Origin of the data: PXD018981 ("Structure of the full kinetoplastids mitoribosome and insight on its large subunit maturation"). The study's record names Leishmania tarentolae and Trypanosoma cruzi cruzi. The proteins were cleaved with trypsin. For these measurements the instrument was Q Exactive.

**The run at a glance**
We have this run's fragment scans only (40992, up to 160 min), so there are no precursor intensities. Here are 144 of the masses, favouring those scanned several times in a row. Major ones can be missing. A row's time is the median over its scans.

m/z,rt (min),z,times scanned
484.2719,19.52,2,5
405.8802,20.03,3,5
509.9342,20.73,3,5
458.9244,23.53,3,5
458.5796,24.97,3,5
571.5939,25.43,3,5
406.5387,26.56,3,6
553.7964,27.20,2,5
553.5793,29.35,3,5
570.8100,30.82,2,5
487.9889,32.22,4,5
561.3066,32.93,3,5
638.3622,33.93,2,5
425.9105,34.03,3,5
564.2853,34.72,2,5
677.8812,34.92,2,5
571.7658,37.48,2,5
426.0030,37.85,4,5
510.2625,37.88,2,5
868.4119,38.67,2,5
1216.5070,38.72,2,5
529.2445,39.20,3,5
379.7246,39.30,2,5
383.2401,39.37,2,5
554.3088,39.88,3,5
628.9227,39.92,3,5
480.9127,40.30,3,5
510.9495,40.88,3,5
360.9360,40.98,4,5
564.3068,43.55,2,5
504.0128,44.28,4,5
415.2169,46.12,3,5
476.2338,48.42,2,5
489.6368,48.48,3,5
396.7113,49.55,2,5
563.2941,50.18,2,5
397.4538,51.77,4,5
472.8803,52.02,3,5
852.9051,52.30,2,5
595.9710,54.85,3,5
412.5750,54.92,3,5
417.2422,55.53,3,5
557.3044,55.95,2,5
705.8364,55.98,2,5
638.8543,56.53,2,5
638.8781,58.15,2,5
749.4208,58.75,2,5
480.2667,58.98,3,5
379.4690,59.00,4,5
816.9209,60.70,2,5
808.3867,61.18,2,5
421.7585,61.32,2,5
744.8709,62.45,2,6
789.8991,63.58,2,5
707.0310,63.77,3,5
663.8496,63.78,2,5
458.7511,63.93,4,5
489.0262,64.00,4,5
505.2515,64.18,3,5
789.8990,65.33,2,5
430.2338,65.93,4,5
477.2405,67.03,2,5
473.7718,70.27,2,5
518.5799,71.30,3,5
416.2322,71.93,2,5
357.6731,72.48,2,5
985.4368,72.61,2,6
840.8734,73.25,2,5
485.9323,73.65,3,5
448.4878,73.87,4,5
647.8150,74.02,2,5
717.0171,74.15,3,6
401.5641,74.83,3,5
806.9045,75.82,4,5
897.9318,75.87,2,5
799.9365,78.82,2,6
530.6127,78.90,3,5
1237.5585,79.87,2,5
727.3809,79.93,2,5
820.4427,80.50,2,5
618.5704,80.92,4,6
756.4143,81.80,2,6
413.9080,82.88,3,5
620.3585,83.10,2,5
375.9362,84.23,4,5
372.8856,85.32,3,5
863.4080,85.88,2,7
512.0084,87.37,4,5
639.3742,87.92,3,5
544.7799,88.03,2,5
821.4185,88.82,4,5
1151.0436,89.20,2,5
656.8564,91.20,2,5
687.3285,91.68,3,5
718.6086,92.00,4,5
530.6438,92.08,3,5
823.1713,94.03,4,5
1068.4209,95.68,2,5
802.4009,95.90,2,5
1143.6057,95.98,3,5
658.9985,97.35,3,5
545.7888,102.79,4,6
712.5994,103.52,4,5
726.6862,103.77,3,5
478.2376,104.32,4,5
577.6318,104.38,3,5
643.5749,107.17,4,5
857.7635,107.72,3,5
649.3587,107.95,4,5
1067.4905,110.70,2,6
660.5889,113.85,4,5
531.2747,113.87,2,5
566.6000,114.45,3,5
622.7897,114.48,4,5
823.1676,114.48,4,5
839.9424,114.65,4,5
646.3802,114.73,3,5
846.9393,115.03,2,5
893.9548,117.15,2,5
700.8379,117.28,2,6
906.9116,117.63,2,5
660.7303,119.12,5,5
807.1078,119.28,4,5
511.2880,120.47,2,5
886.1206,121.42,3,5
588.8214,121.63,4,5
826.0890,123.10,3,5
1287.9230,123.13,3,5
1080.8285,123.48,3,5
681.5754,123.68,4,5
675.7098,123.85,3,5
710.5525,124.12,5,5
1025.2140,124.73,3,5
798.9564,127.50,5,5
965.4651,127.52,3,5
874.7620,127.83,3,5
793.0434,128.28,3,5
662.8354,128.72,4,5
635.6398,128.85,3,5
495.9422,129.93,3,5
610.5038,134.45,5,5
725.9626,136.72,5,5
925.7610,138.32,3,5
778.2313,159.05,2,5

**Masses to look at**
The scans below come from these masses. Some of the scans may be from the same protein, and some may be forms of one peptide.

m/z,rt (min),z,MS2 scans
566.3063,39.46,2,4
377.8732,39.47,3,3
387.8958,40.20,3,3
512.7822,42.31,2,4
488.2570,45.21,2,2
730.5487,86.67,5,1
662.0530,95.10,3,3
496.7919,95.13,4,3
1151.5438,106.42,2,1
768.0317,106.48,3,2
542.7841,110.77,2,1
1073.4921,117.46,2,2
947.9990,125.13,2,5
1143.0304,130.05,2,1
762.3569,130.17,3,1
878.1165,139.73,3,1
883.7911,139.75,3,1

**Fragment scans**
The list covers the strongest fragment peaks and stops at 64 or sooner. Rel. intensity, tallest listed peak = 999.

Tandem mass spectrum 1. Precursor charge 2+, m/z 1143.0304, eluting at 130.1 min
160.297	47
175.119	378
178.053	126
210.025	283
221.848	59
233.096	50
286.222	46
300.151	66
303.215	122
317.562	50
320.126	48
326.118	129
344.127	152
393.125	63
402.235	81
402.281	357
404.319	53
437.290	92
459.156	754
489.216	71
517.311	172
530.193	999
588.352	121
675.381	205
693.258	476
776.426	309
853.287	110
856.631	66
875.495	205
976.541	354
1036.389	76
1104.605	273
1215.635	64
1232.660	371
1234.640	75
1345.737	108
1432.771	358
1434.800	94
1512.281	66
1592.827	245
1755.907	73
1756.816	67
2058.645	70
Possible identities:
1) C(+39.99)SLDAYC(+57.02)SLQQTVTSADVKR, favoured, 70%
From: Rhodanese domain-containing protein (LtaPh_0400500, A0A640K8H9), if the peptide is right
Matched peaks:
160.297	47	unassigned
175.119	378	y1
178.053	126	unassigned
210.025	283	unassigned
221.848	59	unassigned
233.096	50	unassigned
286.222	46	unassigned
300.151	66	unassigned
303.215	122	y2
317.562	50	unassigned
320.126	48	unassigned
326.118	129	b3-H2O
344.127	152	b3
393.125	63	unassigned
402.235	81	unassigned
402.281	357	y3
404.319	53	unassigned
437.290	92	unassigned
459.156	754	b4
489.216	71	C(+57.02)SLQ internal
517.311	172	y4
530.193	999	b5
588.352	121	y5
675.381	205	y6
693.258	476	b6
776.426	309	y7
853.287	110	b7
856.631	66	unassigned
875.495	205	y8
976.541	354	y9
1036.389	76	unassigned
1104.605	273	y10
1215.635	64	y11-NH3
1232.660	371	y11
1234.640	75	unassigned
1345.737	108	y12
1432.771	358	y13
1434.800	94	unassigned
1512.281	66	unassigned
1592.827	245	y14
1755.907	73	unassigned
1756.816	67	unassigned
2058.645	70	unassigned

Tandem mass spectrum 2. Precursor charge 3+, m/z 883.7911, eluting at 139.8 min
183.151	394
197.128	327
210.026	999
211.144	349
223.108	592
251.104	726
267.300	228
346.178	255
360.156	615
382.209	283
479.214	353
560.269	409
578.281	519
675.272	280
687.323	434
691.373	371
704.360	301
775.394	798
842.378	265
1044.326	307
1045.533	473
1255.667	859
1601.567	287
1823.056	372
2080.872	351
Possible identities:
1) SYLDVLPFDPVM(+15.99)PIGNVADAAQATK as its M+1 isotope, probable, 90%
From: Uncharacterized protein (LtaPh_3538400, A0A640KV72)
Matched peaks:
183.151	394	LP-CO internal
197.128	327	PV internal
210.026	999	unassigned
211.144	349	LP internal
223.108	592	a2
251.104	726	b2
267.300	228	unassigned
346.178	255	b3-H2O
360.156	615	PFD internal
382.209	283	PIGN internal
479.214	353	b4
560.269	409	b5-H2O
578.281	519	b5
675.272	280	unassigned
687.323	434	y7-NH3
691.373	371	b6
704.360	301	y7
775.394	798	y8
842.378	265	unassigned
1044.326	307	unassigned
1045.533	473	y11
1255.667	859	y13
1601.567	287	unassigned
1823.056	372	unassigned
2080.872	351	unassigned

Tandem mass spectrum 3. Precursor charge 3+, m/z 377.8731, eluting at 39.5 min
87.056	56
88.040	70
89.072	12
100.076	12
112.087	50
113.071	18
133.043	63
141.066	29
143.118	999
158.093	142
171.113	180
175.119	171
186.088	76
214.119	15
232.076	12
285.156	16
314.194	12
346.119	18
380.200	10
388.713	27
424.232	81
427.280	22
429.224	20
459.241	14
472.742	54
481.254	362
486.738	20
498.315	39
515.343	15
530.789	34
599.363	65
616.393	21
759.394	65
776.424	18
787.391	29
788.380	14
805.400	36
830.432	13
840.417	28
Possible identities:
1) AVNAC(+57.02)TALRR, secure, 99%
From: Rhodanese domain-containing protein (LtaPh_0400500, A0A640K8H9)
Matched peaks:
87.056	56	Imm-N
88.040	70	unassigned
89.072	12	unassigned
100.076	12	unassigned
112.087	50	Imm-R-NH3
113.071	18	unassigned
133.043	63	Imm-C(cam)
141.066	29	unassigned
143.118	999	a2
158.093	142	y1-NH3
171.113	180	b2
175.119	171	y1
186.088	76	NA internal
214.119	15	VN internal
232.076	12	AC(+57.02) internal
285.156	16	b3
314.194	12	y2-NH3
346.119	18	NAC(+57.02) internal
380.200	10	y6-NH3²⁺
388.713	27	y6²⁺
424.232	81	y7²⁺
427.280	22	y3-NH3
429.224	20	unassigned
459.241	14	unassigned
472.742	54	y8-NH3²⁺
481.254	362	y8²⁺
486.738	20	unassigned
498.315	39	y4-NH3
515.343	15	y4
530.789	34	y9²⁺
599.363	65	y5-NH3
616.393	21	y5
759.394	65	y6-NH3
776.424	18	y6
787.391	29	unassigned
788.380	14	unassigned
805.400	36	unassigned
830.432	13	y7-NH3
840.417	28	unassigned

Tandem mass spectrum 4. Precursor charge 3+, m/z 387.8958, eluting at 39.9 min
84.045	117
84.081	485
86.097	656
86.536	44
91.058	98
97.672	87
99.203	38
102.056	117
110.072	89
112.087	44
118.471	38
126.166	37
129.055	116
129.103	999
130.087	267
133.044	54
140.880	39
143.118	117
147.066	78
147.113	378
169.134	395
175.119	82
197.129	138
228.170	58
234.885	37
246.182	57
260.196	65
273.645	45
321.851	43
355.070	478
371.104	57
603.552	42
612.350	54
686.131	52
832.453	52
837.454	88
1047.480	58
Possible identities: none found

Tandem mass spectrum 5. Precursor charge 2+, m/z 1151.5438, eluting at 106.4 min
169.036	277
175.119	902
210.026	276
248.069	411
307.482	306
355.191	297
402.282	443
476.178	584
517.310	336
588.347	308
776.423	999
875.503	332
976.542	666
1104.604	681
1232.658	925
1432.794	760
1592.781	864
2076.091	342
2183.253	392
Possible identities:
1) C(+57.02)SLDAYC(+57.02)SLQQTVTSADVKR, secure, 99%
From: Rhodanese domain-containing protein (LtaPh_0400500, A0A640K8H9)
Matched peaks:
169.036	277	unassigned
175.119	902	y1
210.026	276	unassigned
248.069	411	b2
307.482	306	unassigned
355.191	297	unassigned
402.282	443	y3
476.178	584	b4
517.310	336	y4
588.347	308	y5
776.423	999	y7
875.503	332	y8
976.542	666	y9
1104.604	681	y10
1232.658	925	y11
1432.794	760	y13
1592.781	864	y14
2076.091	342	unassigned
2183.253	392	unassigned

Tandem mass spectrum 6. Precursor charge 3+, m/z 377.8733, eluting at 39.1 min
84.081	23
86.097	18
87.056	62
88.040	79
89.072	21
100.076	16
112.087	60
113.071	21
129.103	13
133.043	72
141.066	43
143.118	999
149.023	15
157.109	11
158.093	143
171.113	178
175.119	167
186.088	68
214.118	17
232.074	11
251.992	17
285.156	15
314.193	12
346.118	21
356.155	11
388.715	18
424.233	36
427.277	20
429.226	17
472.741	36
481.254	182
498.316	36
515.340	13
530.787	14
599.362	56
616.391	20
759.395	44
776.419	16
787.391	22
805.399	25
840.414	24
The same precursor as scan 3 and at about the same time. Shared peaks include that scan's y1, y4, y5, y6, y6²⁺, y7²⁺, y8²⁺ and y9²⁺.
Possible identities:
1) AVNAC(+57.02)TALRR, secure, 99%
From: Rhodanese domain-containing protein (LtaPh_0400500, A0A640K8H9)
Matched peaks:
84.081	23	unassigned
86.097	18	Imm-L/I
87.056	62	Imm-N
88.040	79	unassigned
89.072	21	unassigned
100.076	16	unassigned
112.087	60	Imm-R-NH3
113.071	21	unassigned
129.103	13	unassigned
133.043	72	Imm-C(cam)
141.066	43	unassigned
143.118	999	a2
149.023	15	unassigned
157.109	11	y1-H2O
158.093	143	y1-NH3
171.113	178	b2
175.119	167	y1
186.088	68	NA internal
214.118	17	VN internal
232.074	11	AC(+57.02) internal
251.992	17	unassigned
285.156	15	b3
314.193	12	y2-NH3
346.118	21	NAC(+57.02) internal
356.155	11	unassigned
388.715	18	y6²⁺
424.233	36	y7²⁺
427.277	20	y3-NH3
429.226	17	unassigned
472.741	36	y8-NH3²⁺
481.254	182	y8²⁺
498.316	36	y4-NH3
515.340	13	y4
530.787	14	y9²⁺
599.362	56	y5-NH3
616.391	20	y5
759.395	44	y6-NH3
776.419	16	y6
787.391	22	unassigned
805.399	25	unassigned
840.414	24	unassigned

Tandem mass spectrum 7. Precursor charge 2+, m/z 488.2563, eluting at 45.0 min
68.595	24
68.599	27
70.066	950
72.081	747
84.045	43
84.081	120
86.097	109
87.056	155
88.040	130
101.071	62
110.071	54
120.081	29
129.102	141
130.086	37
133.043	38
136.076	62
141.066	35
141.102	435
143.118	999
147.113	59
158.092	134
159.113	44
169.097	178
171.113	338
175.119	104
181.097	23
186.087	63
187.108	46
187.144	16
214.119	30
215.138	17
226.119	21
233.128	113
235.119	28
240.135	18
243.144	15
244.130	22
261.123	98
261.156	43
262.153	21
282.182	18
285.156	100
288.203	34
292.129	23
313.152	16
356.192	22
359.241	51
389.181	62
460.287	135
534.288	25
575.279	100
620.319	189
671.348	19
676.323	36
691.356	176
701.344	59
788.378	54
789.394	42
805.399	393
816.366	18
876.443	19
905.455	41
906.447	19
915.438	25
Relative to scan 3, the neutral mass is about 156.10 Da lighter. Recurring here: scan 3's b2, b3 and y1. Moved by the same mass: that scan's y4 to 359.241 (y3 here), y5 to 460.287 (y4 here), y6 to 620.319 (y5 here).
Possible identities:
1) AVNAC(+57.02)TALR, secure, 99%
From: Rhodanese domain-containing protein (LtaPh_0400500, A0A640K8H9)
Matched peaks:
68.595	24	unassigned
68.599	27	unassigned
70.066	950	unassigned
72.081	747	Imm-V
84.045	43	unassigned
84.081	120	unassigned
86.097	109	Imm-L/I
87.056	155	Imm-N
88.040	130	unassigned
101.071	62	unassigned
110.071	54	unassigned
120.081	29	unassigned
129.102	141	unassigned
130.086	37	unassigned
133.043	38	Imm-C(cam)
136.076	62	unassigned
141.066	35	unassigned
141.102	435	unassigned
143.118	999	a2
147.113	59	unassigned
158.092	134	y1-NH3
159.113	44	unassigned
169.097	178	unassigned
171.113	338	b2
175.119	104	y1
181.097	23	unassigned
186.087	63	NA internal
187.108	46	unassigned
187.144	16	unassigned
214.119	30	VN internal
215.138	17	unassigned
226.119	21	unassigned
233.128	113	unassigned
235.119	28	unassigned
240.135	18	unassigned
243.144	15	unassigned
244.130	22	unassigned
261.123	98	unassigned
261.156	43	unassigned
262.153	21	unassigned
282.182	18	unassigned
285.156	100	b3
288.203	34	y2
292.129	23	unassigned
313.152	16	unassigned
356.192	22	b4
359.241	51	y3
389.181	62	unassigned
460.287	135	y4
534.288	25	unassigned
575.279	100	unassigned
620.319	189	y5
671.348	19	unassigned
676.323	36	unassigned
691.356	176	y6
701.344	59	unassigned
788.378	54	y7-NH3
789.394	42	unassigned
805.399	393	y7
816.366	18	unassigned
876.443	19	unassigned
905.455	41	unassigned
906.447	19	unassigned
915.438	25	unassigned

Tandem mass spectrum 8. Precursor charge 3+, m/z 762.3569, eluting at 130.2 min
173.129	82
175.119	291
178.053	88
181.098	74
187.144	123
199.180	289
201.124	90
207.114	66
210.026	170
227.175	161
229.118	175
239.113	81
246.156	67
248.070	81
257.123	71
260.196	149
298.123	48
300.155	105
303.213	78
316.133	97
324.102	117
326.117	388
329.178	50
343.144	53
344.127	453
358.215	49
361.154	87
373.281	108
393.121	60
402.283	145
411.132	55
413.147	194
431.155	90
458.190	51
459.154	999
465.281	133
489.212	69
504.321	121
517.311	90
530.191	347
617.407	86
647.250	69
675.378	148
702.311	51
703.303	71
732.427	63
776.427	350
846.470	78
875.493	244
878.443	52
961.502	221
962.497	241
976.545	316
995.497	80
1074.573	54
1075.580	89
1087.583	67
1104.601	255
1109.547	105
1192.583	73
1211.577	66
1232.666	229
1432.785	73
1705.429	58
Against scan 5, this peptide measures about 17.02 Da lighter. The peaks in common include that scan's y3, y4, y7, y8, y9, y10, y11 and y13. Moved by the same mass: that scan's b4 to 459.154.
Possible identities:
1) C(+39.99)SLDAYC(+57.02)SLQQTVTSADVKR, favoured, 70%
From: Rhodanese domain-containing protein (LtaPh_0400500, A0A640K8H9), if the peptide is right
Matched peaks:
173.129	82	SL-CO internal
175.119	291	y1
178.053	88	unassigned
181.098	74	unassigned
187.144	123	unassigned
199.180	289	unassigned
201.124	90	SL internal
207.114	66	unassigned
210.026	170	unassigned
227.175	161	unassigned
229.118	175	LD internal
239.113	81	unassigned
246.156	67	unassigned
248.070	81	C(+57.02)S internal
257.123	71	QQ internal
260.196	149	unassigned
298.123	48	unassigned
300.155	105	LDA internal
303.213	78	y2
316.133	97	a3
324.102	117	YC(+57.02) internal
326.117	388	b3-H2O
329.178	50	unassigned
343.144	53	C(+57.02)SL-H2O internal
344.127	453	b3
358.215	49	unassigned
361.154	87	C(+57.02)SL internal
373.281	108	unassigned
393.121	60	YC(+57.02)S-H2O internal
402.283	145	y3
411.132	55	YC(+57.02)S internal
413.147	194	unassigned
431.155	90	unassigned
458.190	51	unassigned
459.154	999	b4
465.281	133	unassigned
489.212	69	C(+57.02)SLQ internal
504.321	121	unassigned
517.311	90	y4
530.191	347	b5
617.407	86	unassigned
647.250	69	unassigned
675.378	148	y6
702.311	51	unassigned
703.303	71	unassigned
732.427	63	unassigned
776.427	350	y7
846.470	78	unassigned
875.493	244	y8
878.443	52	y15²⁺
961.502	221	unassigned
962.497	241	unassigned
976.545	316	y9
995.497	80	unassigned
1074.573	54	unassigned
1075.580	89	unassigned
1087.583	67	y10-NH3
1104.601	255	y10
1109.547	105	unassigned
1192.583	73	unassigned
1211.577	66	unassigned
1232.666	229	y11
1432.785	73	y13
1705.429	58	unassigned

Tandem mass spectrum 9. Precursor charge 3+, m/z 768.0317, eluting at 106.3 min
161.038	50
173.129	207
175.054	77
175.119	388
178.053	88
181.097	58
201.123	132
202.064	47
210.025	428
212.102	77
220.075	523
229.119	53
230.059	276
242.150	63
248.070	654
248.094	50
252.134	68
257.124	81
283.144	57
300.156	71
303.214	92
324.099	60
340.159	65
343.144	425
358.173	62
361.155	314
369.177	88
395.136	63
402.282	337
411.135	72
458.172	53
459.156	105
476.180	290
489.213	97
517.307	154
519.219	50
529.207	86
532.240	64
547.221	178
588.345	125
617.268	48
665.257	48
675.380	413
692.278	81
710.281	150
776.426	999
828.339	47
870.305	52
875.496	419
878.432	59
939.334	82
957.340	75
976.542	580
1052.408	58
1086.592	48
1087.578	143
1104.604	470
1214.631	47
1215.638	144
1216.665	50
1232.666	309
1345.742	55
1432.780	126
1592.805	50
The same neutral mass as scan 5, in a different charge state and at about the same time. The peaks in common include that scan's y5, y7, y8, y9, y10, y11, y13 and y14.
Possible identities:
1) C(+57.02)SLDAYC(+57.02)SLQQTVTSADVKR, secure, 99%
From: Rhodanese domain-containing protein (LtaPh_0400500, A0A640K8H9)
Matched peaks:
161.038	50	unassigned
173.129	207	SL-CO internal
175.054	77	unassigned
175.119	388	y1
178.053	88	unassigned
181.097	58	unassigned
201.123	132	SL internal
202.064	47	unassigned
210.025	428	unassigned
212.102	77	unassigned
220.075	523	a2
229.119	53	LD internal
230.059	276	b2-H2O
242.150	63	LQ internal
248.070	654	b2
248.094	50	unassigned
252.134	68	unassigned
257.124	81	QQ internal
283.144	57	unassigned
300.156	71	LDA internal
303.214	92	y2
324.099	60	YC(+57.02) internal
340.159	65	QQT-H2O internal
343.144	425	b3-H2O
358.173	62	QQT internal
361.155	314	b3
369.177	88	unassigned
395.136	63	AYC(+57.02) internal
402.282	337	y3
411.135	72	YC(+57.02)S internal
458.172	53	b4-H2O
459.156	105	unassigned
476.180	290	b4
489.213	97	C(+57.02)SLQ internal
517.307	154	y4
519.219	50	a5
529.207	86	b5-H2O
532.240	64	unassigned
547.221	178	b5
588.345	125	y5
617.268	48	unassigned
665.257	48	unassigned
675.380	413	y6
692.278	81	b6-H2O
710.281	150	b6
776.426	999	y7
828.339	47	unassigned
870.305	52	b7
875.496	419	y8
878.432	59	y15²⁺
939.334	82	b8-H2O
957.340	75	b8
976.542	580	y9
1052.408	58	b9-H2O
1086.592	48	y10-H2O
1087.578	143	y10-NH3
1104.604	470	y10
1214.631	47	unassigned
1215.638	144	y11-NH3
1216.665	50	unassigned
1232.666	309	y11
1345.742	55	y12
1432.780	126	y13
1592.805	50	y14

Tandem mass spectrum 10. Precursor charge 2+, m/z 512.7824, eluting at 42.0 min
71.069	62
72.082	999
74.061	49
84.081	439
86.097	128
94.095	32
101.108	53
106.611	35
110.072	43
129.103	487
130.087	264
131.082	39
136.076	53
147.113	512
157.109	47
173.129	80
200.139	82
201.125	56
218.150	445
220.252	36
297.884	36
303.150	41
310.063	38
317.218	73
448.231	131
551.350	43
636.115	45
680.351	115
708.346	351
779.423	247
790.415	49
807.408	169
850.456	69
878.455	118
Possible identities:
1) RYGAPYVAK, secure, 99%
From: Rhodanese domain-containing protein (LtaPh_0400500, A0A640K8H9)
Matched peaks:
71.069	62	unassigned
72.082	999	Imm-V
74.061	49	unassigned
84.081	439	Imm-K-NH3
86.097	128	unassigned
94.095	32	unassigned
101.108	53	Imm-K
106.611	35	unassigned
110.072	43	unassigned
129.103	487	y1-H2O
130.087	264	y1-NH3
131.082	39	unassigned
136.076	53	Imm-Y
147.113	512	y1
157.109	47	unassigned
173.129	80	unassigned
200.139	82	y2-H2O
201.125	56	y2-NH3
218.150	445	y2
220.252	36	unassigned
297.884	36	unassigned
303.150	41	unassigned
310.063	38	unassigned
317.218	73	y3
448.231	131	b4
551.350	43	unassigned
636.115	45	unassigned
680.351	115	a6
708.346	351	b6
779.423	247	a7
790.415	49	unassigned
807.408	169	b7
850.456	69	a8
878.455	118	b8

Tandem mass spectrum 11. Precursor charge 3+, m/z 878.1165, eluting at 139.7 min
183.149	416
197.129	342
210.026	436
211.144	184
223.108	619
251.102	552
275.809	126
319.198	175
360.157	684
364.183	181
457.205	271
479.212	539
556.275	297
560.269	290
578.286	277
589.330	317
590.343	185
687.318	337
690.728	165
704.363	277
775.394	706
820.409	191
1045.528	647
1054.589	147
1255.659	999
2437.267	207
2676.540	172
Possible identities:
1) SYLDVLPFDPVMPIGNVADAAQATK, probable, 90%
From: Uncharacterized protein (LtaPh_3538400, A0A640KV72)
Matched peaks:
183.149	416	LP-CO internal
197.129	342	PV internal
210.026	436	unassigned
211.144	184	LP internal
223.108	619	a2
251.102	552	b2
275.809	126	unassigned
319.198	175	y3
360.157	684	PFD internal
364.183	181	b3
457.205	271	PFDP internal
479.212	539	b4
556.275	297	PFDPV internal
560.269	290	b5-H2O
578.286	277	b5
589.330	317	y6
590.343	185	unassigned
687.318	337	y7-NH3
690.728	165	unassigned
704.363	277	y7
775.394	706	y8
820.409	191	unassigned
1045.528	647	y11
1054.589	147	unassigned
1255.659	999	y13
2437.267	207	unassigned
2676.540	172	unassigned

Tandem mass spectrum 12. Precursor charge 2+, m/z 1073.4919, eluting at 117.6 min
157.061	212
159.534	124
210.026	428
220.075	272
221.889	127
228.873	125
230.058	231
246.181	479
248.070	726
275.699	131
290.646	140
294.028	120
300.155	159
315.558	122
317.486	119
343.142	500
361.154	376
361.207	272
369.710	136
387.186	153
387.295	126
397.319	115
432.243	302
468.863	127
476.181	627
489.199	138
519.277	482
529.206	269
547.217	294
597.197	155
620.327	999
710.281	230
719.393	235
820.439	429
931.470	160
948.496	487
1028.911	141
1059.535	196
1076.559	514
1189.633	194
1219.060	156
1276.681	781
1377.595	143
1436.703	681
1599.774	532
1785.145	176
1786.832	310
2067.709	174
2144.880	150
Compared with scan 5, this peptide measures about 156.10 Da lighter. Shared peaks include scan 5's b2 and b4. Moved by the same mass: scan 5's y3 to 246.181 (y2 here), y4 to 361.207 (y3 here), y5 to 432.243 (y4 here), y7 to 620.327 (y6 here), y8 to 719.393 (y7 here).
Possible identities:
1) C(+57.02)SLDAYC(+57.02)SLQQTVTSADVK, secure, 99%
From: Rhodanese domain-containing protein (LtaPh_0400500, A0A640K8H9)
Matched peaks:
157.061	212	unassigned
159.534	124	unassigned
210.026	428	unassigned
220.075	272	a2
221.889	127	unassigned
228.873	125	unassigned
230.058	231	b2-H2O
246.181	479	y2
248.070	726	b2
275.699	131	unassigned
290.646	140	unassigned
294.028	120	unassigned
300.155	159	LDA internal
315.558	122	unassigned
317.486	119	unassigned
343.142	500	b3-H2O
361.154	376	b3
361.207	272	y3
369.710	136	unassigned
387.186	153	SLDA internal
387.295	126	unassigned
397.319	115	unassigned
432.243	302	y4
468.863	127	unassigned
476.181	627	b4
489.199	138	unassigned
519.277	482	y5
529.206	269	b5-H2O
547.217	294	b5
597.197	155	unassigned
620.327	999	y6
710.281	230	b6
719.393	235	y7
820.439	429	y8
931.470	160	y9-NH3
948.496	487	y9
1028.911	141	unassigned
1059.535	196	y10-NH3
1076.559	514	y10
1189.633	194	y11
1219.060	156	unassigned
1276.681	781	y12
1377.595	143	unassigned
1436.703	681	y13
1599.774	532	y14
1785.145	176	unassigned
1786.832	310	unassigned
2067.709	174	unassigned
2144.880	150	unassigned

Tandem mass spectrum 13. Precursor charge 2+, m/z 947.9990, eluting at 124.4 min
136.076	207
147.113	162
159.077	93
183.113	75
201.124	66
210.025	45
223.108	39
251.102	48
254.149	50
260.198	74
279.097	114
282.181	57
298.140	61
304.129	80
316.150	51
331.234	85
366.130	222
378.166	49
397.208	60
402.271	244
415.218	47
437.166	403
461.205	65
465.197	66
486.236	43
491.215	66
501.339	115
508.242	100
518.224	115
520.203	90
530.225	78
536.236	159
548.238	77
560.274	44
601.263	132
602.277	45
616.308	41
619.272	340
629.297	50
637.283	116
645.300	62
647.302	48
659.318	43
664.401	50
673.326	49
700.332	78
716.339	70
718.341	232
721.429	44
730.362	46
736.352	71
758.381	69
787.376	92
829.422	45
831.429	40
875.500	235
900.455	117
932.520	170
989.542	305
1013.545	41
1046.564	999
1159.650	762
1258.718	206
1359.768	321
Possible identities: unknown

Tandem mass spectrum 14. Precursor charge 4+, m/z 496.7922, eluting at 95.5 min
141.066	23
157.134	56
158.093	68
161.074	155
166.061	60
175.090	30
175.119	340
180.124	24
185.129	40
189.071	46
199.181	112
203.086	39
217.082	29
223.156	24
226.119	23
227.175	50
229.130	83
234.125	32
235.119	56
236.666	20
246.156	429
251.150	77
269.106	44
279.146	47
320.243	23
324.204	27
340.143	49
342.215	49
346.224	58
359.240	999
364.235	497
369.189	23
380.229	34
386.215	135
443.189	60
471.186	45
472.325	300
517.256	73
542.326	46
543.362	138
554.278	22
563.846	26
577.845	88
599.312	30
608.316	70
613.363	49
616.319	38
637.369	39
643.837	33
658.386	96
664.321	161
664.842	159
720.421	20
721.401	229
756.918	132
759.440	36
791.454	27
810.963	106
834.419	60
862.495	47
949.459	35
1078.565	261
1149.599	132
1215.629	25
Possible identities: unassigned

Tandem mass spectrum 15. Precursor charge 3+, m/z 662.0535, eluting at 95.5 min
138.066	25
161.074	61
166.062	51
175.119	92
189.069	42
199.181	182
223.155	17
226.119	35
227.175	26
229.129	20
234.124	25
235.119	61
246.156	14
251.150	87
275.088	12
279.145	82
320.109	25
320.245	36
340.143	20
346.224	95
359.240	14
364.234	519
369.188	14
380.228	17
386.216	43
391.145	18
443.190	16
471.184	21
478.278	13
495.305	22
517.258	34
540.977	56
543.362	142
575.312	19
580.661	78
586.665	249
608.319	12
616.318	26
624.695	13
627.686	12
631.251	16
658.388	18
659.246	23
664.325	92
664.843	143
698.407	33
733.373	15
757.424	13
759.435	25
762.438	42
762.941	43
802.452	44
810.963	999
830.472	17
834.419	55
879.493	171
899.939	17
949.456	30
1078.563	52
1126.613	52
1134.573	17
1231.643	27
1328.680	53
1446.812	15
Possible identities: none found
Some peaks fit a peptide that may have been co-isolated: GMMAMHPPGKDGIFMPNR, charge 3, m/z 662.98; its peaks: 175.119 y1, 189.069 b2, 320.109 b3, 386.216 y3, 391.145 b4, 517.258 y4, 659.246 b6, 664.325 y5, 949.456 y8, 1134.573 y10, 1328.680 y12

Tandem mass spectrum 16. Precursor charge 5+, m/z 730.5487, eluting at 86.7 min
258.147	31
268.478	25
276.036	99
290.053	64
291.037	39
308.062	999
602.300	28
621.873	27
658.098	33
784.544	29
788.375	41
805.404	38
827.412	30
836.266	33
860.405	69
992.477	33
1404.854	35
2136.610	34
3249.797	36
Possible identities: no peptide assigned

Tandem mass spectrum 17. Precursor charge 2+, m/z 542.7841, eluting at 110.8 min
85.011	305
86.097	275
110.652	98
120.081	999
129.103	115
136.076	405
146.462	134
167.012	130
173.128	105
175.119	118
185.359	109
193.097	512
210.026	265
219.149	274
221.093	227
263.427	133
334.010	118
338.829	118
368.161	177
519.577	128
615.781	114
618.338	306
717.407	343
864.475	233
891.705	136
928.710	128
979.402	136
Possible identities:
1) GYFVMQALR, secure, 99%
From: Uncharacterized protein (LtaPh_3538400, A0A640KV72)
Matched peaks:
85.011	305	unassigned
86.097	275	Imm-L/I
110.652	98	unassigned
120.081	999	Imm-F
129.103	115	unassigned
136.076	405	Imm-Y
146.462	134	unassigned
167.012	130	unassigned
173.128	105	unassigned
175.119	118	y1
185.359	109	unassigned
193.097	512	a2
210.026	265	unassigned
219.149	274	unassigned
221.093	227	b2
263.427	133	unassigned
334.010	118	unassigned
338.829	118	unassigned
368.161	177	b3
519.577	128	unassigned
615.781	114	unassigned
618.338	306	y5
717.407	343	y6
864.475	233	y7
891.705	136	unassigned
928.710	128	unassigned
979.402	136	unassigned

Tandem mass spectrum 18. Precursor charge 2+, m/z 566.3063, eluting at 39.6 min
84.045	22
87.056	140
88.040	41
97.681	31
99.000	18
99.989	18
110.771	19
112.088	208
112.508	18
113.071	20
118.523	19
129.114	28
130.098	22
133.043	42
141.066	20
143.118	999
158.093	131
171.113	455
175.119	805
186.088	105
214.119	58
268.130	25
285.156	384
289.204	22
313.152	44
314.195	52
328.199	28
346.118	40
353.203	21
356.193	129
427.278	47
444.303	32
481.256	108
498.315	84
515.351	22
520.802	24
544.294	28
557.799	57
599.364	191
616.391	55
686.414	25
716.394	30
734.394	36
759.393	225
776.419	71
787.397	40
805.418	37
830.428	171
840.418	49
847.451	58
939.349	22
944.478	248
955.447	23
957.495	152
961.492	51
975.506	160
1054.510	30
Same neutral mass as scan 6, in a different charge state. Shared peaks include that scan's b2, b3, y1, y5, y6 and y8²⁺.
Possible identities:
1) AVNAC(+57.02)TALRR, secure, 99%
From: Rhodanese domain-containing protein (LtaPh_0400500, A0A640K8H9)
Matched peaks:
84.045	22	unassigned
87.056	140	Imm-N
88.040	41	unassigned
97.681	31	unassigned
99.000	18	unassigned
99.989	18	unassigned
110.771	19	unassigned
112.088	208	Imm-R-NH3
112.508	18	unassigned
113.071	20	unassigned
118.523	19	unassigned
129.114	28	Imm-R
130.098	22	unassigned
133.043	42	Imm-C(cam)
141.066	20	unassigned
143.118	999	a2
158.093	131	y1-NH3
171.113	455	b2
175.119	805	y1
186.088	105	NA internal
214.119	58	VN internal
268.130	25	b3-NH3
285.156	384	b3
289.204	22	unassigned
313.152	44	unassigned
314.195	52	y2-NH3
328.199	28	a4
346.118	40	NAC(+57.02) internal
353.203	21	unassigned
356.193	129	b4
427.278	47	y3-NH3
444.303	32	y3
481.256	108	y8²⁺
498.315	84	y4-NH3
515.351	22	unassigned
520.802	24	unassigned
544.294	28	unassigned
557.799	57	prec-NH3²⁺
599.364	191	y5-NH3
616.391	55	y5
686.414	25	unassigned
716.394	30	unassigned
734.394	36	unassigned
759.393	225	y6-NH3
776.419	71	y6
787.397	40	unassigned
805.418	37	unassigned
830.428	171	y7-NH3
840.418	49	unassigned
847.451	58	y7
939.349	22	unassigned
944.478	248	y8-NH3
955.447	23	unassigned
957.495	152	b9
961.492	51	y8
975.506	160	unassigned
1054.510	30	unassigned

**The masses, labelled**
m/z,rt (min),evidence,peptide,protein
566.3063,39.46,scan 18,AVNAC(+57.02)TALRR,Rhodanese domain-containing protein (A0A640K8H9)
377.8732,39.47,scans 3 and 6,AVNAC(+57.02)TALRR,Rhodanese domain-containing protein (A0A640K8H9)
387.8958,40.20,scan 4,not assigned,-
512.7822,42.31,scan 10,RYGAPYVAK,Rhodanese domain-containing protein (A0A640K8H9)
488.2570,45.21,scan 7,AVNAC(+57.02)TALR,Rhodanese domain-containing protein (A0A640K8H9)
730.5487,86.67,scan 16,not assigned,-
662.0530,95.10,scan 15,not assigned,-
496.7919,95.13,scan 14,not assigned,-
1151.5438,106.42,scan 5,C(+57.02)SLDAYC(+57.02)SLQQTVTSADVKR,Rhodanese domain-containing protein (A0A640K8H9)
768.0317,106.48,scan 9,C(+57.02)SLDAYC(+57.02)SLQQTVTSADVKR,Rhodanese domain-containing protein (A0A640K8H9)
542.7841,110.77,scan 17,GYFVMQALR,Uncharacterized protein (A0A640KV72)
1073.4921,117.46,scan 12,C(+57.02)SLDAYC(+57.02)SLQQTVTSADVK,Rhodanese domain-containing protein (A0A640K8H9)
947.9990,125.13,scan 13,not assigned,-
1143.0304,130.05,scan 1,C(+39.99)SLDAYC(+57.02)SLQQTVTSADVKR (uncertain),"Rhodanese domain-containing protein (A0A640K8H9), if the peptide is right"
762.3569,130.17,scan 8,C(+39.99)SLDAYC(+57.02)SLQQTVTSADVKR (uncertain),"Rhodanese domain-containing protein (A0A640K8H9), if the peptide is right"
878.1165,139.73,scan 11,SYLDVLPFDPVMPIGNVADAAQATK,Uncharacterized protein (A0A640KV72)
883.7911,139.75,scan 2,SYLDVLPFDPVM(+15.99)PIGNVADAAQATK as its M+1 isotope,Uncharacterized protein (A0A640KV72)

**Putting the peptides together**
- Scans 2, 11 and 17: 2 peptides of Uncharacterized protein (LtaPh_3538400, A0A640KV72). These scans cover residues 114-138 and 247-255 of its 316 residues.
- Scans 3, 5, 6, 7, 9, 10, 12 and 18: 5 peptides of Rhodanese domain-containing protein (LtaPh_0400500, A0A640K8H9). These scans cover residues 95-103, 112-131 and 200-209 of its 244 residues. Scans 1 and 8 may belong here too.